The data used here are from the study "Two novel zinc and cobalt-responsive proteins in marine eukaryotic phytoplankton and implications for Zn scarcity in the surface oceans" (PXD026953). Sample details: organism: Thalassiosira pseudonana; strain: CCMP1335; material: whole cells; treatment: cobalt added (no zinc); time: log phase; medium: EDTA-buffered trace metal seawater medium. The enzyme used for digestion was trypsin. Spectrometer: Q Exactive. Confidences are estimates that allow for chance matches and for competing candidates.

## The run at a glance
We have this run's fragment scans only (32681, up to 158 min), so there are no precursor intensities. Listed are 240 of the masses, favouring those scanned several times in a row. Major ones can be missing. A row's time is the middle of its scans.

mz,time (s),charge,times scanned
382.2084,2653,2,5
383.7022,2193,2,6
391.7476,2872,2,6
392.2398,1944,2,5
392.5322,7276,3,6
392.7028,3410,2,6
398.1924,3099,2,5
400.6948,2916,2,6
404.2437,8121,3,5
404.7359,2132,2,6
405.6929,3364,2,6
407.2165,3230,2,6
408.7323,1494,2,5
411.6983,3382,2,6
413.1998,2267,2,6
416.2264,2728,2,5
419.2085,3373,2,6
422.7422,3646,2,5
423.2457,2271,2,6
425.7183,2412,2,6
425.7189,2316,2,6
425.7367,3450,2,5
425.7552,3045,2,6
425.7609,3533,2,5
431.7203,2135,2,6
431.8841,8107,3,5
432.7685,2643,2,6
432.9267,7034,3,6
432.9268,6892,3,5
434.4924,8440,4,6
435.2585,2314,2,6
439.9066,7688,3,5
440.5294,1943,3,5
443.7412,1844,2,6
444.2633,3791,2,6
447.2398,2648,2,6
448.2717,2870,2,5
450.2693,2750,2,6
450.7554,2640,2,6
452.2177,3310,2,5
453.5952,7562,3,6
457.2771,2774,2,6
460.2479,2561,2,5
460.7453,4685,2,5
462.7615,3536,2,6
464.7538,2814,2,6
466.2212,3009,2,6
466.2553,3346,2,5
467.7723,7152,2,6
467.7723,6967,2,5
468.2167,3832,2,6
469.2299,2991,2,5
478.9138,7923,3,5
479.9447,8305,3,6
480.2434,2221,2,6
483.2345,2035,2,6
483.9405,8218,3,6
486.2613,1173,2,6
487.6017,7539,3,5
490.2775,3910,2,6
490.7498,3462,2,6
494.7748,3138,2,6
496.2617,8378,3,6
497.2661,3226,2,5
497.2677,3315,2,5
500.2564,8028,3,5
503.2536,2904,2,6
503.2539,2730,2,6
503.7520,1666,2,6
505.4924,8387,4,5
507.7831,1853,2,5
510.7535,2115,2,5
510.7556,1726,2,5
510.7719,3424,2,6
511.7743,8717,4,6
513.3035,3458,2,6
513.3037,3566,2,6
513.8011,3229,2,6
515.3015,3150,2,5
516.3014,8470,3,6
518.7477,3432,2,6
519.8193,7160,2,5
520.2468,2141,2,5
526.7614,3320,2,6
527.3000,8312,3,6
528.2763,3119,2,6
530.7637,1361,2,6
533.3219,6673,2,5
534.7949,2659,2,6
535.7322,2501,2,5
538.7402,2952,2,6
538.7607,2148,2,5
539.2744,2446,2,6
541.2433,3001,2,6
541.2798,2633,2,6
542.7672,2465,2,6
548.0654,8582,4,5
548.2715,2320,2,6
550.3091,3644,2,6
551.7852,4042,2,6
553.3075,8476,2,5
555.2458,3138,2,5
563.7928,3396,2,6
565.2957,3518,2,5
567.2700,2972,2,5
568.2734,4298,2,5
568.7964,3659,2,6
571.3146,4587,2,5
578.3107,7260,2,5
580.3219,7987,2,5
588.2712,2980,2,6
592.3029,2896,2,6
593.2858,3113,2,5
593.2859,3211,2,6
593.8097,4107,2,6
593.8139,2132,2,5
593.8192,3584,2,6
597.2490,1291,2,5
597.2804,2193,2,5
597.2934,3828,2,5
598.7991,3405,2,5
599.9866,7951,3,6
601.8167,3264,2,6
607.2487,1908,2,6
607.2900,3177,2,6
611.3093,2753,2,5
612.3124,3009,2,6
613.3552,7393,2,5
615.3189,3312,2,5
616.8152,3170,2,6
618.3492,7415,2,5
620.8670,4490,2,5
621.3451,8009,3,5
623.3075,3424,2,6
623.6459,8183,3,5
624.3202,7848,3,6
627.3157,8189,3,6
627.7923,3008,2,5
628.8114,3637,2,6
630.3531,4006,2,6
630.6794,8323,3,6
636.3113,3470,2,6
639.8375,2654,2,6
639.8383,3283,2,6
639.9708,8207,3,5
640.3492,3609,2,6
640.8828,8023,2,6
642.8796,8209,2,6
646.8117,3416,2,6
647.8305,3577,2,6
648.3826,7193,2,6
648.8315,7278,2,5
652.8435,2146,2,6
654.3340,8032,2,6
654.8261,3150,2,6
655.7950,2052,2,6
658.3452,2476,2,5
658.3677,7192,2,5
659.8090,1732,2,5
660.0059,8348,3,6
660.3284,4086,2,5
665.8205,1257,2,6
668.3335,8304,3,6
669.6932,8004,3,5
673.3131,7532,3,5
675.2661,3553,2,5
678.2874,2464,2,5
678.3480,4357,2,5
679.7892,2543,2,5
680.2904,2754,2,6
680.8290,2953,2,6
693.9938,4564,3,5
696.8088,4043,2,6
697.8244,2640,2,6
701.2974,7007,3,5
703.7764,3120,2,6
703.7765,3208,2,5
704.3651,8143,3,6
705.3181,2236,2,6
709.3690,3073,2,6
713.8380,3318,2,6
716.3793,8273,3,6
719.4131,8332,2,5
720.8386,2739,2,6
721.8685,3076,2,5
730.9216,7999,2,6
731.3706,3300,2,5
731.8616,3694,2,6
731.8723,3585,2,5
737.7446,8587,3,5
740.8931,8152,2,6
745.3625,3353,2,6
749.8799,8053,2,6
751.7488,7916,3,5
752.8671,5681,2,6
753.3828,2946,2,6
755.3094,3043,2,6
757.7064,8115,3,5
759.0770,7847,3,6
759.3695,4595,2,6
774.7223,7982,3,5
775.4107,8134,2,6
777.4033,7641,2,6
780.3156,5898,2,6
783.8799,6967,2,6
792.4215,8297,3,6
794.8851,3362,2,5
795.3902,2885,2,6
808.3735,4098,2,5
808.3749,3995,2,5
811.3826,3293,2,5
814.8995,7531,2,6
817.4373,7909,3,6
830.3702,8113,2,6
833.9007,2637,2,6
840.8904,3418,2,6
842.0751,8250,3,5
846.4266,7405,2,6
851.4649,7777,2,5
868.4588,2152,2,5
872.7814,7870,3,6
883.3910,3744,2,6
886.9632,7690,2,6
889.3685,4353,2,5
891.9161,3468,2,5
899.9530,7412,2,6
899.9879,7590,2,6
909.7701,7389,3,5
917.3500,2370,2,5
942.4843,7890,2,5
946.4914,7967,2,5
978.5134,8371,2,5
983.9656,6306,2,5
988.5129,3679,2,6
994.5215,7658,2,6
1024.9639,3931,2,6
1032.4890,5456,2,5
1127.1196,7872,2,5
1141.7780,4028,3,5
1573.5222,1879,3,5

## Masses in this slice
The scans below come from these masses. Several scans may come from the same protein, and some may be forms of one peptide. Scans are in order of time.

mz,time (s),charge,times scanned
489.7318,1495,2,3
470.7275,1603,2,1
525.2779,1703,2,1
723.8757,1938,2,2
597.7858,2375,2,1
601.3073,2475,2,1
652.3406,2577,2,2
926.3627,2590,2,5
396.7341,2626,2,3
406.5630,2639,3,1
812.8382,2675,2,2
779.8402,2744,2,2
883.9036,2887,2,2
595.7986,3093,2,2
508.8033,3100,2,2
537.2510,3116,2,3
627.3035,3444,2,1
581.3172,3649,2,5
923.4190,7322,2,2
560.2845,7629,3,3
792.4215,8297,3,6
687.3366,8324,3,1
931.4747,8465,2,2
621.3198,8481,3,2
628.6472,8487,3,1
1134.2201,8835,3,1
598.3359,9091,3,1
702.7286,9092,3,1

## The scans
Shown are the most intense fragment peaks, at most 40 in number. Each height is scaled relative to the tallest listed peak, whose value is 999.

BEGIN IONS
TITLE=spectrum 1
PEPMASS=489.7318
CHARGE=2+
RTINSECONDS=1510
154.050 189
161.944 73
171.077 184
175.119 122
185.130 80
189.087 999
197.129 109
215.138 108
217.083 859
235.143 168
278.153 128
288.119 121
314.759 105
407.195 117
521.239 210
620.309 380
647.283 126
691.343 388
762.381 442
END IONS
Candidate sequences:
1) SEAAVNEMK - 0.99
Source protein: Fucoxanthin chl a/c light-harvesting protein, lhcr type (Lhcr1, B8C8Q0, Thalassiosira pseudonana)
Explained peaks: 189.087 a2, 217.083 b2, 278.153 y2, 288.119 b3, 407.195 y3, 521.239 y4, 620.309 y5, 691.343 y6, 762.381 y7

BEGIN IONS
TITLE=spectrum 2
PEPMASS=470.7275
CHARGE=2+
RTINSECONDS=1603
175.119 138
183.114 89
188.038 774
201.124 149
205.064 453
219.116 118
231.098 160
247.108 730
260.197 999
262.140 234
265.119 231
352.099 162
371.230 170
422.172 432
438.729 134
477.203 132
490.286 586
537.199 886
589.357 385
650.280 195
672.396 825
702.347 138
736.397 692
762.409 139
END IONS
Candidate sequences: unassigned

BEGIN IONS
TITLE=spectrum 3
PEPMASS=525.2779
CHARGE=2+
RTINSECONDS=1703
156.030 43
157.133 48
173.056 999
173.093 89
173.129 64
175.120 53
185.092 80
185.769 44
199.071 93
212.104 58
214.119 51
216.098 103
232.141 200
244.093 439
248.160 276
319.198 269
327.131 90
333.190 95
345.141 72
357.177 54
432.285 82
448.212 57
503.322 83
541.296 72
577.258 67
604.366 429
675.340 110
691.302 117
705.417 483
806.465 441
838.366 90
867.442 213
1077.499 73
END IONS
Candidate sequences:
1) DGATTTALATK - 0.99
Source protein: ABC transporter (THAPSDRAFT_22016, B8BWG8, Thalassiosira pseudonana)
Explained peaks: 173.056 b2, 173.093 internal AT, 216.098 a3, 244.093 b3, 248.160 y2, 319.198 y3, 327.131 b4-H2O, 345.141 b4, 432.285 y4, 503.322 y5, 604.366 y6, 705.417 y7, 806.465 y8

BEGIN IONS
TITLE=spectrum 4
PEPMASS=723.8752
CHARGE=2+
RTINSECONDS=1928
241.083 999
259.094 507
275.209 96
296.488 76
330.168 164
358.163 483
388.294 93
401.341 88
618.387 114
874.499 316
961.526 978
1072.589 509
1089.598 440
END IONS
Candidate sequences:
1) (ac)-SEVQSGQATEIKK - 0.99
Source protein: Nitrate/nitrite transporter (NRT1, B8BXN3, Thalassiosira pseudonana)
Explained peaks: 241.083 b2-H2O, 259.094 b2, 275.209 y2, 330.168 a3, 358.163 b3, 388.294 y3, 618.387 y5, 874.499 y8, 961.526 y9, 1089.598 y10

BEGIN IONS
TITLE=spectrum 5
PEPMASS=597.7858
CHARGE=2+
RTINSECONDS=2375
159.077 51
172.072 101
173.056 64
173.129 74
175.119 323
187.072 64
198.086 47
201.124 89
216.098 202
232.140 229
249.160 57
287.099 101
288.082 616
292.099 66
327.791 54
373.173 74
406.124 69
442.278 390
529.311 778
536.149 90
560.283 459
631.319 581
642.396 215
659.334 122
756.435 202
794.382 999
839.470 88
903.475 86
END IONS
Candidate sequences:
1) SGM(ox)M(ox)NISPIGR - 0.99
Source protein: Phosphomannomutase (PMM1, B8BZK1, Thalassiosira pseudonana)
Explained peaks: 175.119 y1, 232.140 y2, 292.099 b3, 442.278 y4, 529.311 y5, 536.149 b5-NH3, 642.396 y6, 756.435 y7, 839.470 y8-CH4SO, 903.475 y8

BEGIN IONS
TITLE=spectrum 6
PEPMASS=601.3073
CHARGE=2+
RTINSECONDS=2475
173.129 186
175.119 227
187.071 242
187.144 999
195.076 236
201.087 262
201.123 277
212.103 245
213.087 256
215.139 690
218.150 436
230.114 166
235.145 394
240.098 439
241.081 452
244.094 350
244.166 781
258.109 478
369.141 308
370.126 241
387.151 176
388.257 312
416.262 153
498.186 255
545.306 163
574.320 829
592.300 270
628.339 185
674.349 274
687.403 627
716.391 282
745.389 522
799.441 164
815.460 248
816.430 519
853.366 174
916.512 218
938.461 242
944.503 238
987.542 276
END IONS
Candidate sequences:
1) QEEQLGEGIAK - 0.99
Source protein: Phosphomannomutase (PMM1, B8BZK1, Thalassiosira pseudonana)
Explained peaks: 187.071 internal GE, 201.123 y2-NH3, 218.150 y2, 230.114 a2, 240.098 b2-H2O, 241.081 b2-NH3, 244.094 internal GEG, 258.109 b2, 369.141 b3-H2O, 370.126 b3-NH3, 387.151 b3, 388.257 y4, 498.186 b4-NH3, 574.320 y6, 592.300 precursor-H2O^2+, 687.403 y7, 815.460 y8, 853.366 b8-H2O, 944.503 y9

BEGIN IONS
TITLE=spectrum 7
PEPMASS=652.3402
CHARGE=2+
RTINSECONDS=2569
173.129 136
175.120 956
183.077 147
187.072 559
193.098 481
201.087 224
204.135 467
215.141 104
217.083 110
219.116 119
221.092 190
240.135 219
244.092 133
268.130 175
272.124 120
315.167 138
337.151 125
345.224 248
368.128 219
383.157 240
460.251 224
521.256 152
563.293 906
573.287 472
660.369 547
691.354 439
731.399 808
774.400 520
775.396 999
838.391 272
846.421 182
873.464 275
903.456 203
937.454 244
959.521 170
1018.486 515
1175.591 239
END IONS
Candidate sequences:
1) KSEIDPLSTEGK - 0.99
Source protein: ABC transporter (THAPSDRAFT_22016, B8BWG8, Thalassiosira pseudonana)
Explained peaks: 204.135 y2, 315.167 y3-H2O, 521.256 y5, 573.287 b5, 731.399 y7, 846.421 y8, 959.521 y9, 1175.591 y11

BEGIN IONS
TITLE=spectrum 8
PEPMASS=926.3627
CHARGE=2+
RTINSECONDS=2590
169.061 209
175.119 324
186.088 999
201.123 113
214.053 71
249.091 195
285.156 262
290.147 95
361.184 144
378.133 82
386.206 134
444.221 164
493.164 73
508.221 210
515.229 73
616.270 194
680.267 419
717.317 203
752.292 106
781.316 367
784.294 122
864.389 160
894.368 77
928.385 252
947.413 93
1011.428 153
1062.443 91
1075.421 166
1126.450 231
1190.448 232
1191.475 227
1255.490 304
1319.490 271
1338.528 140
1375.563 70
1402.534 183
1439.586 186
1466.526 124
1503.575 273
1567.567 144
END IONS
Candidate sequences:
1) GQVTMEDM(diox)FTGDM(ox)ADR - 0.65
2) GQVTM(diox)EDMFTGDM(ox)ADR - 0.20
Source protein: Fucoxanthin chl a/c light-harvesting protein, lhcr type (Lhcr1, B8C8Q0, Thalassiosira pseudonana)
Explained peaks, assuming the first: 169.061 b2-NH3, 175.119 y1, 186.088 b2, 201.123 internal VT, 285.156 b3, 290.147 y2, 361.184 y3, 386.206 b4, 444.221 y4-CH4SO, 508.221 y4, 616.270 y6-CH4SO, 680.267 y6, 717.317 y7-CH4SO, 752.292 y13-CH4SO^2+, 781.316 y7, 784.294 y13^2+, 864.389 y8-CH4SO, 894.368 precursor-CH4SO^2+, 928.385 y8, 1402.534 y12-CH4SO, 1466.526 y12, 1503.575 y13-CH4SO, 1567.567 y13

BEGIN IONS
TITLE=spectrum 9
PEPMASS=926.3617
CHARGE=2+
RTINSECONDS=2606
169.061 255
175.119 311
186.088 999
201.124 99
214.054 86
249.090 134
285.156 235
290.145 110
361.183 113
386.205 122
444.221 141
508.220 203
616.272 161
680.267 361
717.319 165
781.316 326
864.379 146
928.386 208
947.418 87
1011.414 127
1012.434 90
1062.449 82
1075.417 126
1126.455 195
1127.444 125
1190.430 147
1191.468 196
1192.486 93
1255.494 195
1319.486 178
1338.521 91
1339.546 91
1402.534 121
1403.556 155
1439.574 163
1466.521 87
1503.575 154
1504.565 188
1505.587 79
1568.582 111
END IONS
Candidate sequences:
1) GQVTMEDM(diox)FTGDM(ox)ADR - 0.65
2) GQVTM(diox)EDMFTGDM(ox)ADR - 0.25
Source protein: Fucoxanthin chl a/c light-harvesting protein, lhcr type (Lhcr1, B8C8Q0, Thalassiosira pseudonana)
Explained peaks, assuming the first: 169.061 b2-NH3, 175.119 y1, 186.088 b2, 201.124 internal VT, 285.156 b3, 290.145 y2, 361.183 y3, 386.205 b4, 444.221 y4-CH4SO, 508.220 y4, 616.272 y6-CH4SO, 680.267 y6, 717.319 y7-CH4SO, 781.316 y7, 928.386 y8, 1402.534 y12-CH4SO, 1466.521 y12, 1503.575 y13-CH4SO

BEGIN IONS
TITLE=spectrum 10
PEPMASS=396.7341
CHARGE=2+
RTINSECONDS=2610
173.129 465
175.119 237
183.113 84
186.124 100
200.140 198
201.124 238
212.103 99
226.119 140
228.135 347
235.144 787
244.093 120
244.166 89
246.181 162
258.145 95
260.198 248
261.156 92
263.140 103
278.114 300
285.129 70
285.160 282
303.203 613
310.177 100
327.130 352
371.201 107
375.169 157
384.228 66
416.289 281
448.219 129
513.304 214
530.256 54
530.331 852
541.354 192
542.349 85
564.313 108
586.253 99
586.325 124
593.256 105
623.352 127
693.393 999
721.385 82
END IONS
Candidate sequences:
1) VYNIGVK - 0.99
Source protein: a variant or close relative of Ftr1_plasma membrane iron permease (THAPSDRAFT_268009, B8BQL6, Thalassiosira pseudonana)
Explained peaks: 200.140 internal NI-CO, 228.135 internal NI, 235.144 a2, 246.181 y2, 263.140 b2, 278.114 internal YN, 303.203 y3, 384.228 internal NIGV, 416.289 y4, 448.219 internal YNIG, 513.304 y5-NH3, 530.256 b5-NH3, 530.331 y5, 693.393 y6

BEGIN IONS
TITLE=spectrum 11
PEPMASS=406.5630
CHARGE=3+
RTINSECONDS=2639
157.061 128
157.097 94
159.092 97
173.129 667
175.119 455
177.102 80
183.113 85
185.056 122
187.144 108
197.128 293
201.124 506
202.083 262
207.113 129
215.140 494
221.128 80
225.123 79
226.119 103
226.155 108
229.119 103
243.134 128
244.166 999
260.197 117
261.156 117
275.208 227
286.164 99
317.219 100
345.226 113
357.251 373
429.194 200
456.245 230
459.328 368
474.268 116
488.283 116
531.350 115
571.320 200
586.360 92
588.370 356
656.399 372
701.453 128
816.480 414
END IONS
Candidate sequences:
1) SNTVDIEAIKK - 0.99
Source protein: ABC transporter (THAPSDRAFT_22016, B8BWG8, Thalassiosira pseudonana)
Explained peaks: 185.056 b2-NH3, 202.083 b2, 275.208 y2, 459.328 y4, 588.370 y5, 701.453 y6, 816.480 y7

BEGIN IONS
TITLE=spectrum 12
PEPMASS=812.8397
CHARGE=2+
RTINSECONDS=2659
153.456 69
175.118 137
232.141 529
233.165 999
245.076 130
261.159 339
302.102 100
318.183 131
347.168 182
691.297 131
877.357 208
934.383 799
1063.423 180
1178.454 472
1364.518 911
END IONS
Candidate sequences:
1) FLGEDEGGENTEDGR - 0.99
Source protein: ABC transporter (THAPSDRAFT_22016, B8BWG8, Thalassiosira pseudonana)
Explained peaks: 175.118 y1, 232.141 y2, 233.165 a2, 245.076 internal ED, 261.159 b2, 318.183 b3, 347.168 y3, 691.297 b6, 877.357 y8, 934.383 b9, 1063.423 y10, 1178.454 y11, 1364.518 y13

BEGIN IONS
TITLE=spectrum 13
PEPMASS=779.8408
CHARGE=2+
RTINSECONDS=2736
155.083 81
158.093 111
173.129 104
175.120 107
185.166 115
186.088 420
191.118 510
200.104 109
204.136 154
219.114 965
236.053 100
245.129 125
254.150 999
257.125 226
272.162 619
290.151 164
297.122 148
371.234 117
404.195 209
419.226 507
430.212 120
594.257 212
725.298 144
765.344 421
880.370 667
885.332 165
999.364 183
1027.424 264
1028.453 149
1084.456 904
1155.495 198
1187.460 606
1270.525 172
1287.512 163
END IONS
Candidate sequences:
1) FAANAGFDSSGDGGTGK - 0.99
Source protein: THH1/TOM1/TOM3 domain-containing protein (THAPSDRAFT_3564, B8BY52, Thalassiosira pseudonana)
Explained peaks: 158.093 internal AN-CO, 186.088 internal AN, 191.118 a2, 204.136 y2, 219.114 b2, 257.125 internal AAN, 290.151 b3, 404.195 b4, 419.226 y5, 765.344 y9, 880.370 y10, 1027.424 y11, 1084.456 y12, 1155.495 y13

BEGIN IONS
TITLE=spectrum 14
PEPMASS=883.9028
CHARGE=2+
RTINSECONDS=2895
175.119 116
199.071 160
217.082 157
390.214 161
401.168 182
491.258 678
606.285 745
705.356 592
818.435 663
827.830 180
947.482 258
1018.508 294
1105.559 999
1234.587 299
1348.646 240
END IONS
Candidate sequences:
1) DTTTNESAELVDTNTR - 0.99
Source protein: EF-hand domain-containing protein (THAPSDRAFT_25206, B8CDW2, Thalassiosira pseudonana)
Explained peaks: 175.119 y1, 199.071 b2-H2O, 217.082 b2, 390.214 y3, 401.168 b4-H2O, 491.258 y4, 606.285 y5, 705.356 y6, 818.435 y7, 947.482 y8, 1018.508 y9, 1105.559 y10, 1234.587 y11, 1348.646 y12

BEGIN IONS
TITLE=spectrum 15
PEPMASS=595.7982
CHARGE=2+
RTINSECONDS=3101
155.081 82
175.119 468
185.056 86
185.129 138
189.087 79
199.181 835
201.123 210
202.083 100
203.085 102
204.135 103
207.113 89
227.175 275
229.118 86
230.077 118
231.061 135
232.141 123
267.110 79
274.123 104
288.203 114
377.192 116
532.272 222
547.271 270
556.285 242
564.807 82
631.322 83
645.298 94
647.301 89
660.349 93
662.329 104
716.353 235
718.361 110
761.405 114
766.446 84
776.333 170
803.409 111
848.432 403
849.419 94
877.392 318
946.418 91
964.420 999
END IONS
Candidate sequences:
1) LLSTEDDEIR - 0.99
Source protein: Aconitate hydratase B (acnB, B8C3V9, Thalassiosira pseudonana)
Explained peaks: 175.119 y1, 189.087 internal ST, 199.181 a2, 201.123 internal LS, 227.175 b2, 231.061 internal DD, 288.203 y2, 532.272 y4, 647.301 y5, 877.392 y7, 946.418 y8-H2O, 964.420 y8

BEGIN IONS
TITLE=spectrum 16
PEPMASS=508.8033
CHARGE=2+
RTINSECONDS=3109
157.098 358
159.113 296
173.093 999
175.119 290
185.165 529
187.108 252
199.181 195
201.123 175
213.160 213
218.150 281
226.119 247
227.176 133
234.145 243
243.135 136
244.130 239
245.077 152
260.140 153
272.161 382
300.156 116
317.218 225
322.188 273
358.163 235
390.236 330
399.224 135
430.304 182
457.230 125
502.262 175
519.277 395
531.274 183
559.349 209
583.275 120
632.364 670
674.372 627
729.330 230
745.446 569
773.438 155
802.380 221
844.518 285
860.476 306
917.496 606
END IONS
Candidate sequences:
1) TAVIIEGVSK - 0.99
Source protein: a variant or close relative of Ftr1_plasma membrane iron permease (THAPSDRAFT_268009, B8BQL6, Thalassiosira pseudonana)
Explained peaks: 173.093 b2, 226.119 internal GVS-H2O, 234.145 y2, 244.130 internal GVS, 260.140 y5^2+, 272.161 b3, 300.156 internal IEG, 390.236 y4, 399.224 internal IEGV, 519.277 y5, 632.364 y6, 745.446 y7, 844.518 y8

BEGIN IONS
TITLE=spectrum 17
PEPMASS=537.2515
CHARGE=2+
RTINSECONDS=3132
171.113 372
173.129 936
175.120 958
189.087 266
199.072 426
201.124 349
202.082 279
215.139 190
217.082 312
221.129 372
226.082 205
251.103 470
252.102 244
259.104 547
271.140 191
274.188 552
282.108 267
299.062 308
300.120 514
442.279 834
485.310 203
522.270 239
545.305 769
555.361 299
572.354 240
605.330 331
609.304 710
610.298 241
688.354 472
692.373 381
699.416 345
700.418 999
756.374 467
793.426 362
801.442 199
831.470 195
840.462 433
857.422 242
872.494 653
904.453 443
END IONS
Candidate sequences:
1) DTTFSSLM(ox)R - 0.99
Source protein: ABC transporter (THAPSDRAFT_22016, B8BWG8, Thalassiosira pseudonana)
Explained peaks: 175.120 y1, 189.087 a2, 199.072 b2-H2O, 217.082 b2, 300.120 b3-H2O, 522.270 y4, 545.305 y5-CH4SO, 609.304 y5, 692.373 y6-CH4SO, 756.374 y6, 793.426 y7-CH4SO, 857.422 y7

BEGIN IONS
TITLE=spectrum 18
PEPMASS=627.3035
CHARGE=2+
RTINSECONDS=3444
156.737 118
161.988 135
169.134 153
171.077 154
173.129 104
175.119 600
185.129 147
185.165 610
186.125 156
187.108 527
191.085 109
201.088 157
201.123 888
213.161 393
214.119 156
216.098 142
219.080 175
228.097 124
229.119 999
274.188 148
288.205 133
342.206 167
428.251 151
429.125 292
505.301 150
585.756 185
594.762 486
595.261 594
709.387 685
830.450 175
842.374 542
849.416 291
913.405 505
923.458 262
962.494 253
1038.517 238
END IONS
Candidate sequences: unidentified

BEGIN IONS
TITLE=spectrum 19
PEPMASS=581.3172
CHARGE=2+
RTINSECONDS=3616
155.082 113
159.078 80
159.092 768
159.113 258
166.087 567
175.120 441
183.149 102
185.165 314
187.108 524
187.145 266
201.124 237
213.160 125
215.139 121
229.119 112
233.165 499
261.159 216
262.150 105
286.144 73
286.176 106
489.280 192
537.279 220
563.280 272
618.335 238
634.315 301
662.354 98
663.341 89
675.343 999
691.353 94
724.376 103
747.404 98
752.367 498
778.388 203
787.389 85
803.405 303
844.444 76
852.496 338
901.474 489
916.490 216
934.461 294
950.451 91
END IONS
Candidate sequences:
1) FLGPLASSGANK - 0.99
Source protein: RL3, ribosomal protein 3, 60S large ribosomal subunit (RL3, B5YMS4, Thalassiosira pseudonana)
Explained peaks: 233.165 a2, 261.159 b2, 563.280 y6, 634.315 y7, 747.404 y8, 844.444 y9, 901.474 b10

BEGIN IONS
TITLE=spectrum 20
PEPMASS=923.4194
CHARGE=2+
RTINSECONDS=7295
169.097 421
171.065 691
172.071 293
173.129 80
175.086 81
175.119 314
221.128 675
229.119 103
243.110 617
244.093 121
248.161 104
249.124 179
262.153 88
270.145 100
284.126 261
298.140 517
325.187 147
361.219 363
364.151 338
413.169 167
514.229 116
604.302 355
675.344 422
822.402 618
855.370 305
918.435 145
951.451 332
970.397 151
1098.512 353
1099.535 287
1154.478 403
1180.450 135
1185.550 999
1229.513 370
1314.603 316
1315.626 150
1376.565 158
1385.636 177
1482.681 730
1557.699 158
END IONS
Candidate sequences: unidentified

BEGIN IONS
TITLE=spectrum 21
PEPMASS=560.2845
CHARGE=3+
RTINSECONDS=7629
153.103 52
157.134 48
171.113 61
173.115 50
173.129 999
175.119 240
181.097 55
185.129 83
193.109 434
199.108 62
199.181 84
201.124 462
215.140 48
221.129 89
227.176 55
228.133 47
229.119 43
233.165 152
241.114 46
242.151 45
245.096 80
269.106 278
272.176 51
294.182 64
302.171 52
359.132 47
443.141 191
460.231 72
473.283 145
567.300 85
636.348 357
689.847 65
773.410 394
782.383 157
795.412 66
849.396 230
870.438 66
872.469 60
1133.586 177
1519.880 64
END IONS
Candidate sequences:
1) SITPM(ox)GGFVHYGQIR - 0.99
Source protein: RL3, ribosomal protein 3, 60S large ribosomal subunit (RL3, B5YMS4, Thalassiosira pseudonana)
Explained peaks: 171.113 internal TP-CO, 173.129 a2, 175.119 y1, 181.097 internal TP-H2O, 199.108 internal TP, 201.124 b2, 215.140 internal IT, 242.151 internal QI, 245.096 internal PM(ox), 302.171 b3, 473.283 y4, 567.300 y10^2+, 636.348 y5, 773.410 y6, 872.469 y7, 1133.586 y10

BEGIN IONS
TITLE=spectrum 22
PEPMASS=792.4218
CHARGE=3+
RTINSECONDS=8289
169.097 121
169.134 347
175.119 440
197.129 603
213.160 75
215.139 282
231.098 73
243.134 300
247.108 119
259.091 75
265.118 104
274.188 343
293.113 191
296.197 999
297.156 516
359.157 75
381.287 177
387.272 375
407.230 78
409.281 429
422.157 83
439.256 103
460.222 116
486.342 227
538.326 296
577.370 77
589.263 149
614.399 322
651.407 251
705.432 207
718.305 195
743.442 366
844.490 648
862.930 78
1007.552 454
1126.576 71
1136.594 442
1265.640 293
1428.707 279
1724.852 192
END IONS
Candidate sequences: not identified

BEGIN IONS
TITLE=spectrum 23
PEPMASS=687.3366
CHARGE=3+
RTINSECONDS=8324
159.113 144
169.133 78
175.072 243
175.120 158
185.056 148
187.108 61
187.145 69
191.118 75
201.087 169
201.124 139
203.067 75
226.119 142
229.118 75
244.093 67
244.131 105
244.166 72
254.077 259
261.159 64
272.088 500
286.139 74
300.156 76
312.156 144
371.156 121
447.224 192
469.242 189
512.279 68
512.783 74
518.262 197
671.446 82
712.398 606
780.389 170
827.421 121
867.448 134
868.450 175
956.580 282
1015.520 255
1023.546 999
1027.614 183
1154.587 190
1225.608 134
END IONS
Candidate sequences:
1) DSSVADIFAMPVDPENKPK - 0.90
Source protein: Aconitate hydratase B (acnB, B8C3V9, Thalassiosira pseudonana)
Explained peaks: 159.113 internal SV-CO, 175.072 a2, 185.056 b2-H2O, 187.108 internal SV, 201.124 internal DI-CO, 203.067 b2, 229.118 internal DI, 244.093 internal EN, 244.166 y2, 261.159 internal IF, 272.088 b3-H2O, 286.139 internal VAD, 300.156 internal ADI, 312.156 internal PVD, 371.156 b4-H2O, 447.224 internal ADIF, 469.242 internal PENK, 512.279 y9^2+, 512.783 y9^2+ isotope, 712.398 y6, 827.421 y7, 1023.546 y9, 1154.587 y10, 1225.608 y11

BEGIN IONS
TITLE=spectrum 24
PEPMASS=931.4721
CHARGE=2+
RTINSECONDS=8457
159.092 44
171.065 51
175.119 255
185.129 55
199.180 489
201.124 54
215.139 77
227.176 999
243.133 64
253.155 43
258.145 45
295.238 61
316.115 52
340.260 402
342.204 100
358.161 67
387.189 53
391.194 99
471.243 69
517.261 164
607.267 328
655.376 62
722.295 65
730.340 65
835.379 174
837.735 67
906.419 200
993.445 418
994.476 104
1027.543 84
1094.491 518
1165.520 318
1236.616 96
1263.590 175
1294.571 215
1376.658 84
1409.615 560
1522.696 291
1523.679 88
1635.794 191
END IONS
Candidate sequences:
1) ILLLDEATSALDSESER - 0.99
Source protein: ABC transporter (THAPSDRAFT_22016, B8BWG8, Thalassiosira pseudonana)
Explained peaks: 175.119 y1, 185.129 internal AL, 199.180 a2, 227.176 b2, 316.115 internal DEA, 340.260 b3, 342.204 internal LLD, 358.161 internal LDE, 387.189 internal SALD, 391.194 y3, 471.243 internal LLDE, 607.267 y5, 722.295 y6, 835.379 y7, 906.419 y8, 993.445 y9, 1094.491 y10, 1165.520 y11, 1294.571 y12, 1409.615 y13, 1522.696 y14, 1635.794 y15

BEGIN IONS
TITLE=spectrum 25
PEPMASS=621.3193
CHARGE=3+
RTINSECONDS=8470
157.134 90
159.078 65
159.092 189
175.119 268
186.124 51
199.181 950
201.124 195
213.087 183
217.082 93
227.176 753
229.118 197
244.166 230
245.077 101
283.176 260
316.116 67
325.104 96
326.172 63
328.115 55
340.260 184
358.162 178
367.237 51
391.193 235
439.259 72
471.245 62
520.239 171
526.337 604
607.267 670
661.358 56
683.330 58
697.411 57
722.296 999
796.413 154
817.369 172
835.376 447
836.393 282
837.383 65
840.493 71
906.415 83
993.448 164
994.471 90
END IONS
The same neutral mass as scan 24, at another charge and at about the same time. Shared peaks include scan 24's b3, y1, y3, y5, y6, y7, y8 and y9.
Candidate sequences:
1) ILLLDEATSALDSESER - 0.99
Source protein: ABC transporter (THAPSDRAFT_22016, B8BWG8, Thalassiosira pseudonana)
Explained peaks: 159.078 internal SA, 175.119 y1, 199.181 a2, 201.124 internal LD-CO, 217.082 internal SE, 227.176 b2, 229.118 internal LD, 245.077 internal DE, 316.116 internal DEA, 340.260 b3, 358.162 internal LDE, 391.193 y3, 471.245 internal LLDE, 520.239 y4, 607.267 y5, 697.411 b6, 722.296 y6, 817.369 y7-H2O, 835.376 y7, 906.415 y8, 993.448 y9

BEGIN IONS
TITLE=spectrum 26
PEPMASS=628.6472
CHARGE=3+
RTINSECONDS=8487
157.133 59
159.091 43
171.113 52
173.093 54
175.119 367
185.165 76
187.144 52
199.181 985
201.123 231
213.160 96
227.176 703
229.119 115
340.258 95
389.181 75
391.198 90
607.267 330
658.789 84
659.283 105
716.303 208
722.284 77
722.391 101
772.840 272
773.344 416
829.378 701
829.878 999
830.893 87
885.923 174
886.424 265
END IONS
Relative to scan 25, this peptide measures about 21.98 Da heavier. Recurring here: scan 25's b2, b3, y1, y3, y5 and y6.
Candidate sequences:
1) ILLLDEATSALDSESER and a sodium ion in place of a proton (+21.982 Da), position not fixed by the fragments - 0.90
Source protein: ABC transporter (THAPSDRAFT_22016, B8BWG8, Thalassiosira pseudonana)
Explained peaks: 173.093 internal AT, 175.119 y1, 199.181 a2, 201.123 internal LD-CO, 227.176 b2, 229.119 internal LD, 340.258 b3, 391.198 y3, 607.267 y5, 658.789 y12^2+, 716.303 y13^2+, 722.284 y6, 772.840 y14^2+, 773.344 y14^2+ isotope, 829.378 y15^2+, 829.878 y15^2+ isotope, 885.923 y16^2+, 886.424 y16^2+ isotope

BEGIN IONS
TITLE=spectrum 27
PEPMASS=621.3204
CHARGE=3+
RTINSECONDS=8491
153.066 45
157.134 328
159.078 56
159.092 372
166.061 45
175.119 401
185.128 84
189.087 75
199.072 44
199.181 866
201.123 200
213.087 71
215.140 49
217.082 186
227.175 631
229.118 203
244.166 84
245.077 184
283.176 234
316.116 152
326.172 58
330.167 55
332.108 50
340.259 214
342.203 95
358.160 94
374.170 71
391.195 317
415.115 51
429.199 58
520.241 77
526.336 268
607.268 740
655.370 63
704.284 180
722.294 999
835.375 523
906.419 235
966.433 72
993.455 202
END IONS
Same precursor as scan 25 and at about the same time. The peaks in common include that scan's y1, y3, y4, y5, y6, y7, y8 and y9.
Candidate sequences:
1) ILLLDEATSALDSESER - 0.99
Source protein: ABC transporter (THAPSDRAFT_22016, B8BWG8, Thalassiosira pseudonana)
Explained peaks: 157.134 internal AL-CO, 159.078 internal SA, 175.119 y1, 185.128 internal AL, 189.087 internal TS, 199.072 internal SE-H2O, 199.181 a2, 201.123 internal LD-CO, 217.082 internal SE, 227.175 b2, 229.118 internal LD, 245.077 internal DE, 316.116 internal DEA, 332.108 internal DSE, 340.259 b3, 342.203 internal LLD, 358.160 internal LDE, 374.170 y3-NH3, 391.195 y3, 429.199 internal LDEA, 520.241 y4, 607.268 y5, 704.284 y6-H2O, 722.294 y6, 835.375 y7, 906.419 y8, 993.455 y9

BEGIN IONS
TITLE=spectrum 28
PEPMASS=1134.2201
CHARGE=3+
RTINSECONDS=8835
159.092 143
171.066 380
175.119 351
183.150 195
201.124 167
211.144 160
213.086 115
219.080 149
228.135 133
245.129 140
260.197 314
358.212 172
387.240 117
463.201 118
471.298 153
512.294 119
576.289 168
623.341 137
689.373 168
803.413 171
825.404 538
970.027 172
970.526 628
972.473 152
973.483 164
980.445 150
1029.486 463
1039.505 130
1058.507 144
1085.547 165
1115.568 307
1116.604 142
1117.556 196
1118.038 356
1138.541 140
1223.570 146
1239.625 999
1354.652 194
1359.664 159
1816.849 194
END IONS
Candidate sequences:
1) AM(ox)PFLINPANTDGLIGSNGFDPLGFSDTFDIK - 0.90
Source protein: Fucoxanthin chl a/c light-harvesting protein, lhcr type (Lhcr1, B8C8Q0, Thalassiosira pseudonana)
Explained peaks: 183.150 internal PL-CO, 211.144 internal PL, 213.086 internal DP, 219.080 b2, 228.135 internal IN, 245.129 internal PF, 260.197 y2, 358.212 internal PFL, 463.201 b4, 471.298 internal PFLI, 576.289 b5, 623.341 y5, 689.373 b6, 803.413 b7, 825.404 y7, 972.473 y8, 973.483 y8 isotope, 1029.486 y9, 1085.547 b10, 1239.625 y11, 1354.652 y12, 1816.849 y17

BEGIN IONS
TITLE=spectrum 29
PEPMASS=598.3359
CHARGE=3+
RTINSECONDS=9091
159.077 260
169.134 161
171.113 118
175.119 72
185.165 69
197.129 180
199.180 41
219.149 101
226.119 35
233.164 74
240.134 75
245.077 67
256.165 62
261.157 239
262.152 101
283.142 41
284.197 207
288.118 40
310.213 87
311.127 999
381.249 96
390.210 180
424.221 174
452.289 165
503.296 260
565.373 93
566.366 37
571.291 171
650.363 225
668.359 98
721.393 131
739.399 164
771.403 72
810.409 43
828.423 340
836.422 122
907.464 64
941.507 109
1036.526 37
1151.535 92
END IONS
Candidate sequences:
1) SAEPVLAALIGTVFYNK - 0.99
Source protein: Sugar phosphate transporter domain-containing protein (Tpt3, B8BSB3, Thalassiosira pseudonana)
Explained peaks: 159.077 b2, 256.165 internal LAA, 261.157 y2, 284.197 internal VLA, 288.118 b3, 310.213 internal PVL, 381.249 internal PVLA, 424.221 y3, 452.289 internal PVLAA, 565.373 internal PVLAAL, 571.291 y4, 650.363 b7-H2O, 668.359 b7, 721.393 b8-H2O, 739.399 b8, 771.403 y6, 810.409 y7-H2O, 828.423 y7, 941.507 y8

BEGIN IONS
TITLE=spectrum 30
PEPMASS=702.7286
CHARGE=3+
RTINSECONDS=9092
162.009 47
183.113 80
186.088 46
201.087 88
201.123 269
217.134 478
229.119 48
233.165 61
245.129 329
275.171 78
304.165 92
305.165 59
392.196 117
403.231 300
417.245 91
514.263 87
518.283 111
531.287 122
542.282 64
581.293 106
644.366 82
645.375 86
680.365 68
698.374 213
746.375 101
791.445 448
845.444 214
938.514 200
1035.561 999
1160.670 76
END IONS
Candidate sequences:
1) EVAEIGVFLIPFFLQGAGAK - 0.99
Source protein: Ftr1_plasma membrane iron permease (THAPSDRAFT_268009, B8BQL6, Thalassiosira pseudonana)
Explained peaks: 186.088 internal QG, 201.087 internal AE, 201.123 a2, 217.134 internal PF-CO, 229.119 b2, 245.129 internal PF, 275.171 y3, 304.165 internal GVF, 392.196 internal PFF, 403.231 y5, 514.263 y6-NH3, 518.283 y10^2+, 531.287 y6, 542.282 b5, 581.293 b6-H2O, 644.366 y7, 680.365 b7-H2O, 698.374 b7, 791.445 y8, 845.444 b8, 938.514 y9, 1035.561 y10

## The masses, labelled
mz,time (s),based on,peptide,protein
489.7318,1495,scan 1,SEAAVNEMK,Lhcr1
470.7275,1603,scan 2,unknown,-
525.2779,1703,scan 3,DGATTTALATK,ABC transporter (B8BWG8)
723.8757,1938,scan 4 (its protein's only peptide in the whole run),(ac)-SEVQSGQATEIKK,NRT1 (rests on one peptide)
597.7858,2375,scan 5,SGM(ox)M(ox)NISPIGR,PMM1
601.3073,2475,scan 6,QEEQLGEGIAK,PMM1
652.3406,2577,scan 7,KSEIDPLSTEGK,ABC transporter (B8BWG8)
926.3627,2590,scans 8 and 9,GQVTMEDM(diox)FTGDM(ox)ADR (site uncertain),Lhcr1
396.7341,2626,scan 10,VYNIGVK,a variant or close relative of Ftr1_plasma membrane iron permease (B8BQL6)
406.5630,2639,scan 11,SNTVDIEAIKK,ABC transporter (B8BWG8)
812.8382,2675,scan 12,FLGEDEGGENTEDGR,ABC transporter (B8BWG8)
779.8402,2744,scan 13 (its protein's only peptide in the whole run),FAANAGFDSSGDGGTGK,THH1/TOM1/TOM3 domain-containing protein (B8BY52) (rests on one peptide)
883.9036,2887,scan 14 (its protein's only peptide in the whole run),DTTTNESAELVDTNTR,EF-hand domain-containing protein (B8CDW2) (rests on one peptide)
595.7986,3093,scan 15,LLSTEDDEIR,acnB
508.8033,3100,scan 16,TAVIIEGVSK,a variant or close relative of Ftr1_plasma membrane iron permease (B8BQL6)
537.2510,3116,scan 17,DTTFSSLM(ox)R,ABC transporter (B8BWG8)
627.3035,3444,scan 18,unknown,-
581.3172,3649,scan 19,FLGPLASSGANK,RL3
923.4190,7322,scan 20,unknown,-
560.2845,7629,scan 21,SITPM(ox)GGFVHYGQIR,RL3
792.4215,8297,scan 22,unknown,-
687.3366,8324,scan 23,DSSVADIFAMPVDPENKPK,acnB
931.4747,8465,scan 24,ILLLDEATSALDSESER,ABC transporter (B8BWG8)
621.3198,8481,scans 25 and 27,ILLLDEATSALDSESER,ABC transporter (B8BWG8)
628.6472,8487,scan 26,ILLLDEATSALDSESER + a sodium ion in place of a proton (+21.982 Da) (site open),ABC transporter (B8BWG8)
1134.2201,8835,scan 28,AM(ox)PFLINPANTDGLIGSNGFDPLGFSDTFDIK,Lhcr1
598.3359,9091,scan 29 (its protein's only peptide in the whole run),SAEPVLAALIGTVFYNK,Tpt3 (rests on one peptide)
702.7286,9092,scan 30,EVAEIGVFLIPFFLQGAGAK,Ftr1_plasma membrane iron permease (B8BQL6)

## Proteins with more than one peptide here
- Scans 1, 8, 9 and 28: 3 peptides of Fucoxanthin chl a/c light-harvesting protein, lhcr type (Lhcr1, B8C8Q0, Thalassiosira pseudonana). These scans cover residues 36-67, 135-150 and 167-175 of its 204 residues.
- Scans 3, 7, 11, 12, 17, 24, 25, 26 and 27: 6 peptides of ABC transporter (THAPSDRAFT_22016, B8BWG8, Thalassiosira pseudonana). These scans cover residues 104-114, 979-995, 1063-1073, 1218-1226, 1305-1319 and 1446-1457 of its 1460 residues.
- Scans 5 and 6: 2 peptides of Phosphomannomutase (PMM1, B8BZK1, Thalassiosira pseudonana). These scans cover residues 54-64 and 126-136 of its 249 residues.
- Scans 10, 16 and 30: 3 peptides of Ftr1_plasma membrane iron permease (THAPSDRAFT_268009, B8BQL6, Thalassiosira pseudonana) or of its close relatives.
- Scans 15 and 23: 2 peptides of Aconitate hydratase B (acnB, B8C3V9, Thalassiosira pseudonana). These scans cover residues 99-108 and 360-378 of its 874 residues.
- Scans 19 and 21: 2 peptides of RL3, ribosomal protein 3, 60S large ribosomal subunit (RL3, B5YMS4, Thalassiosira pseudonana). These scans cover residues 307-321 and 382-393 of its 395 residues.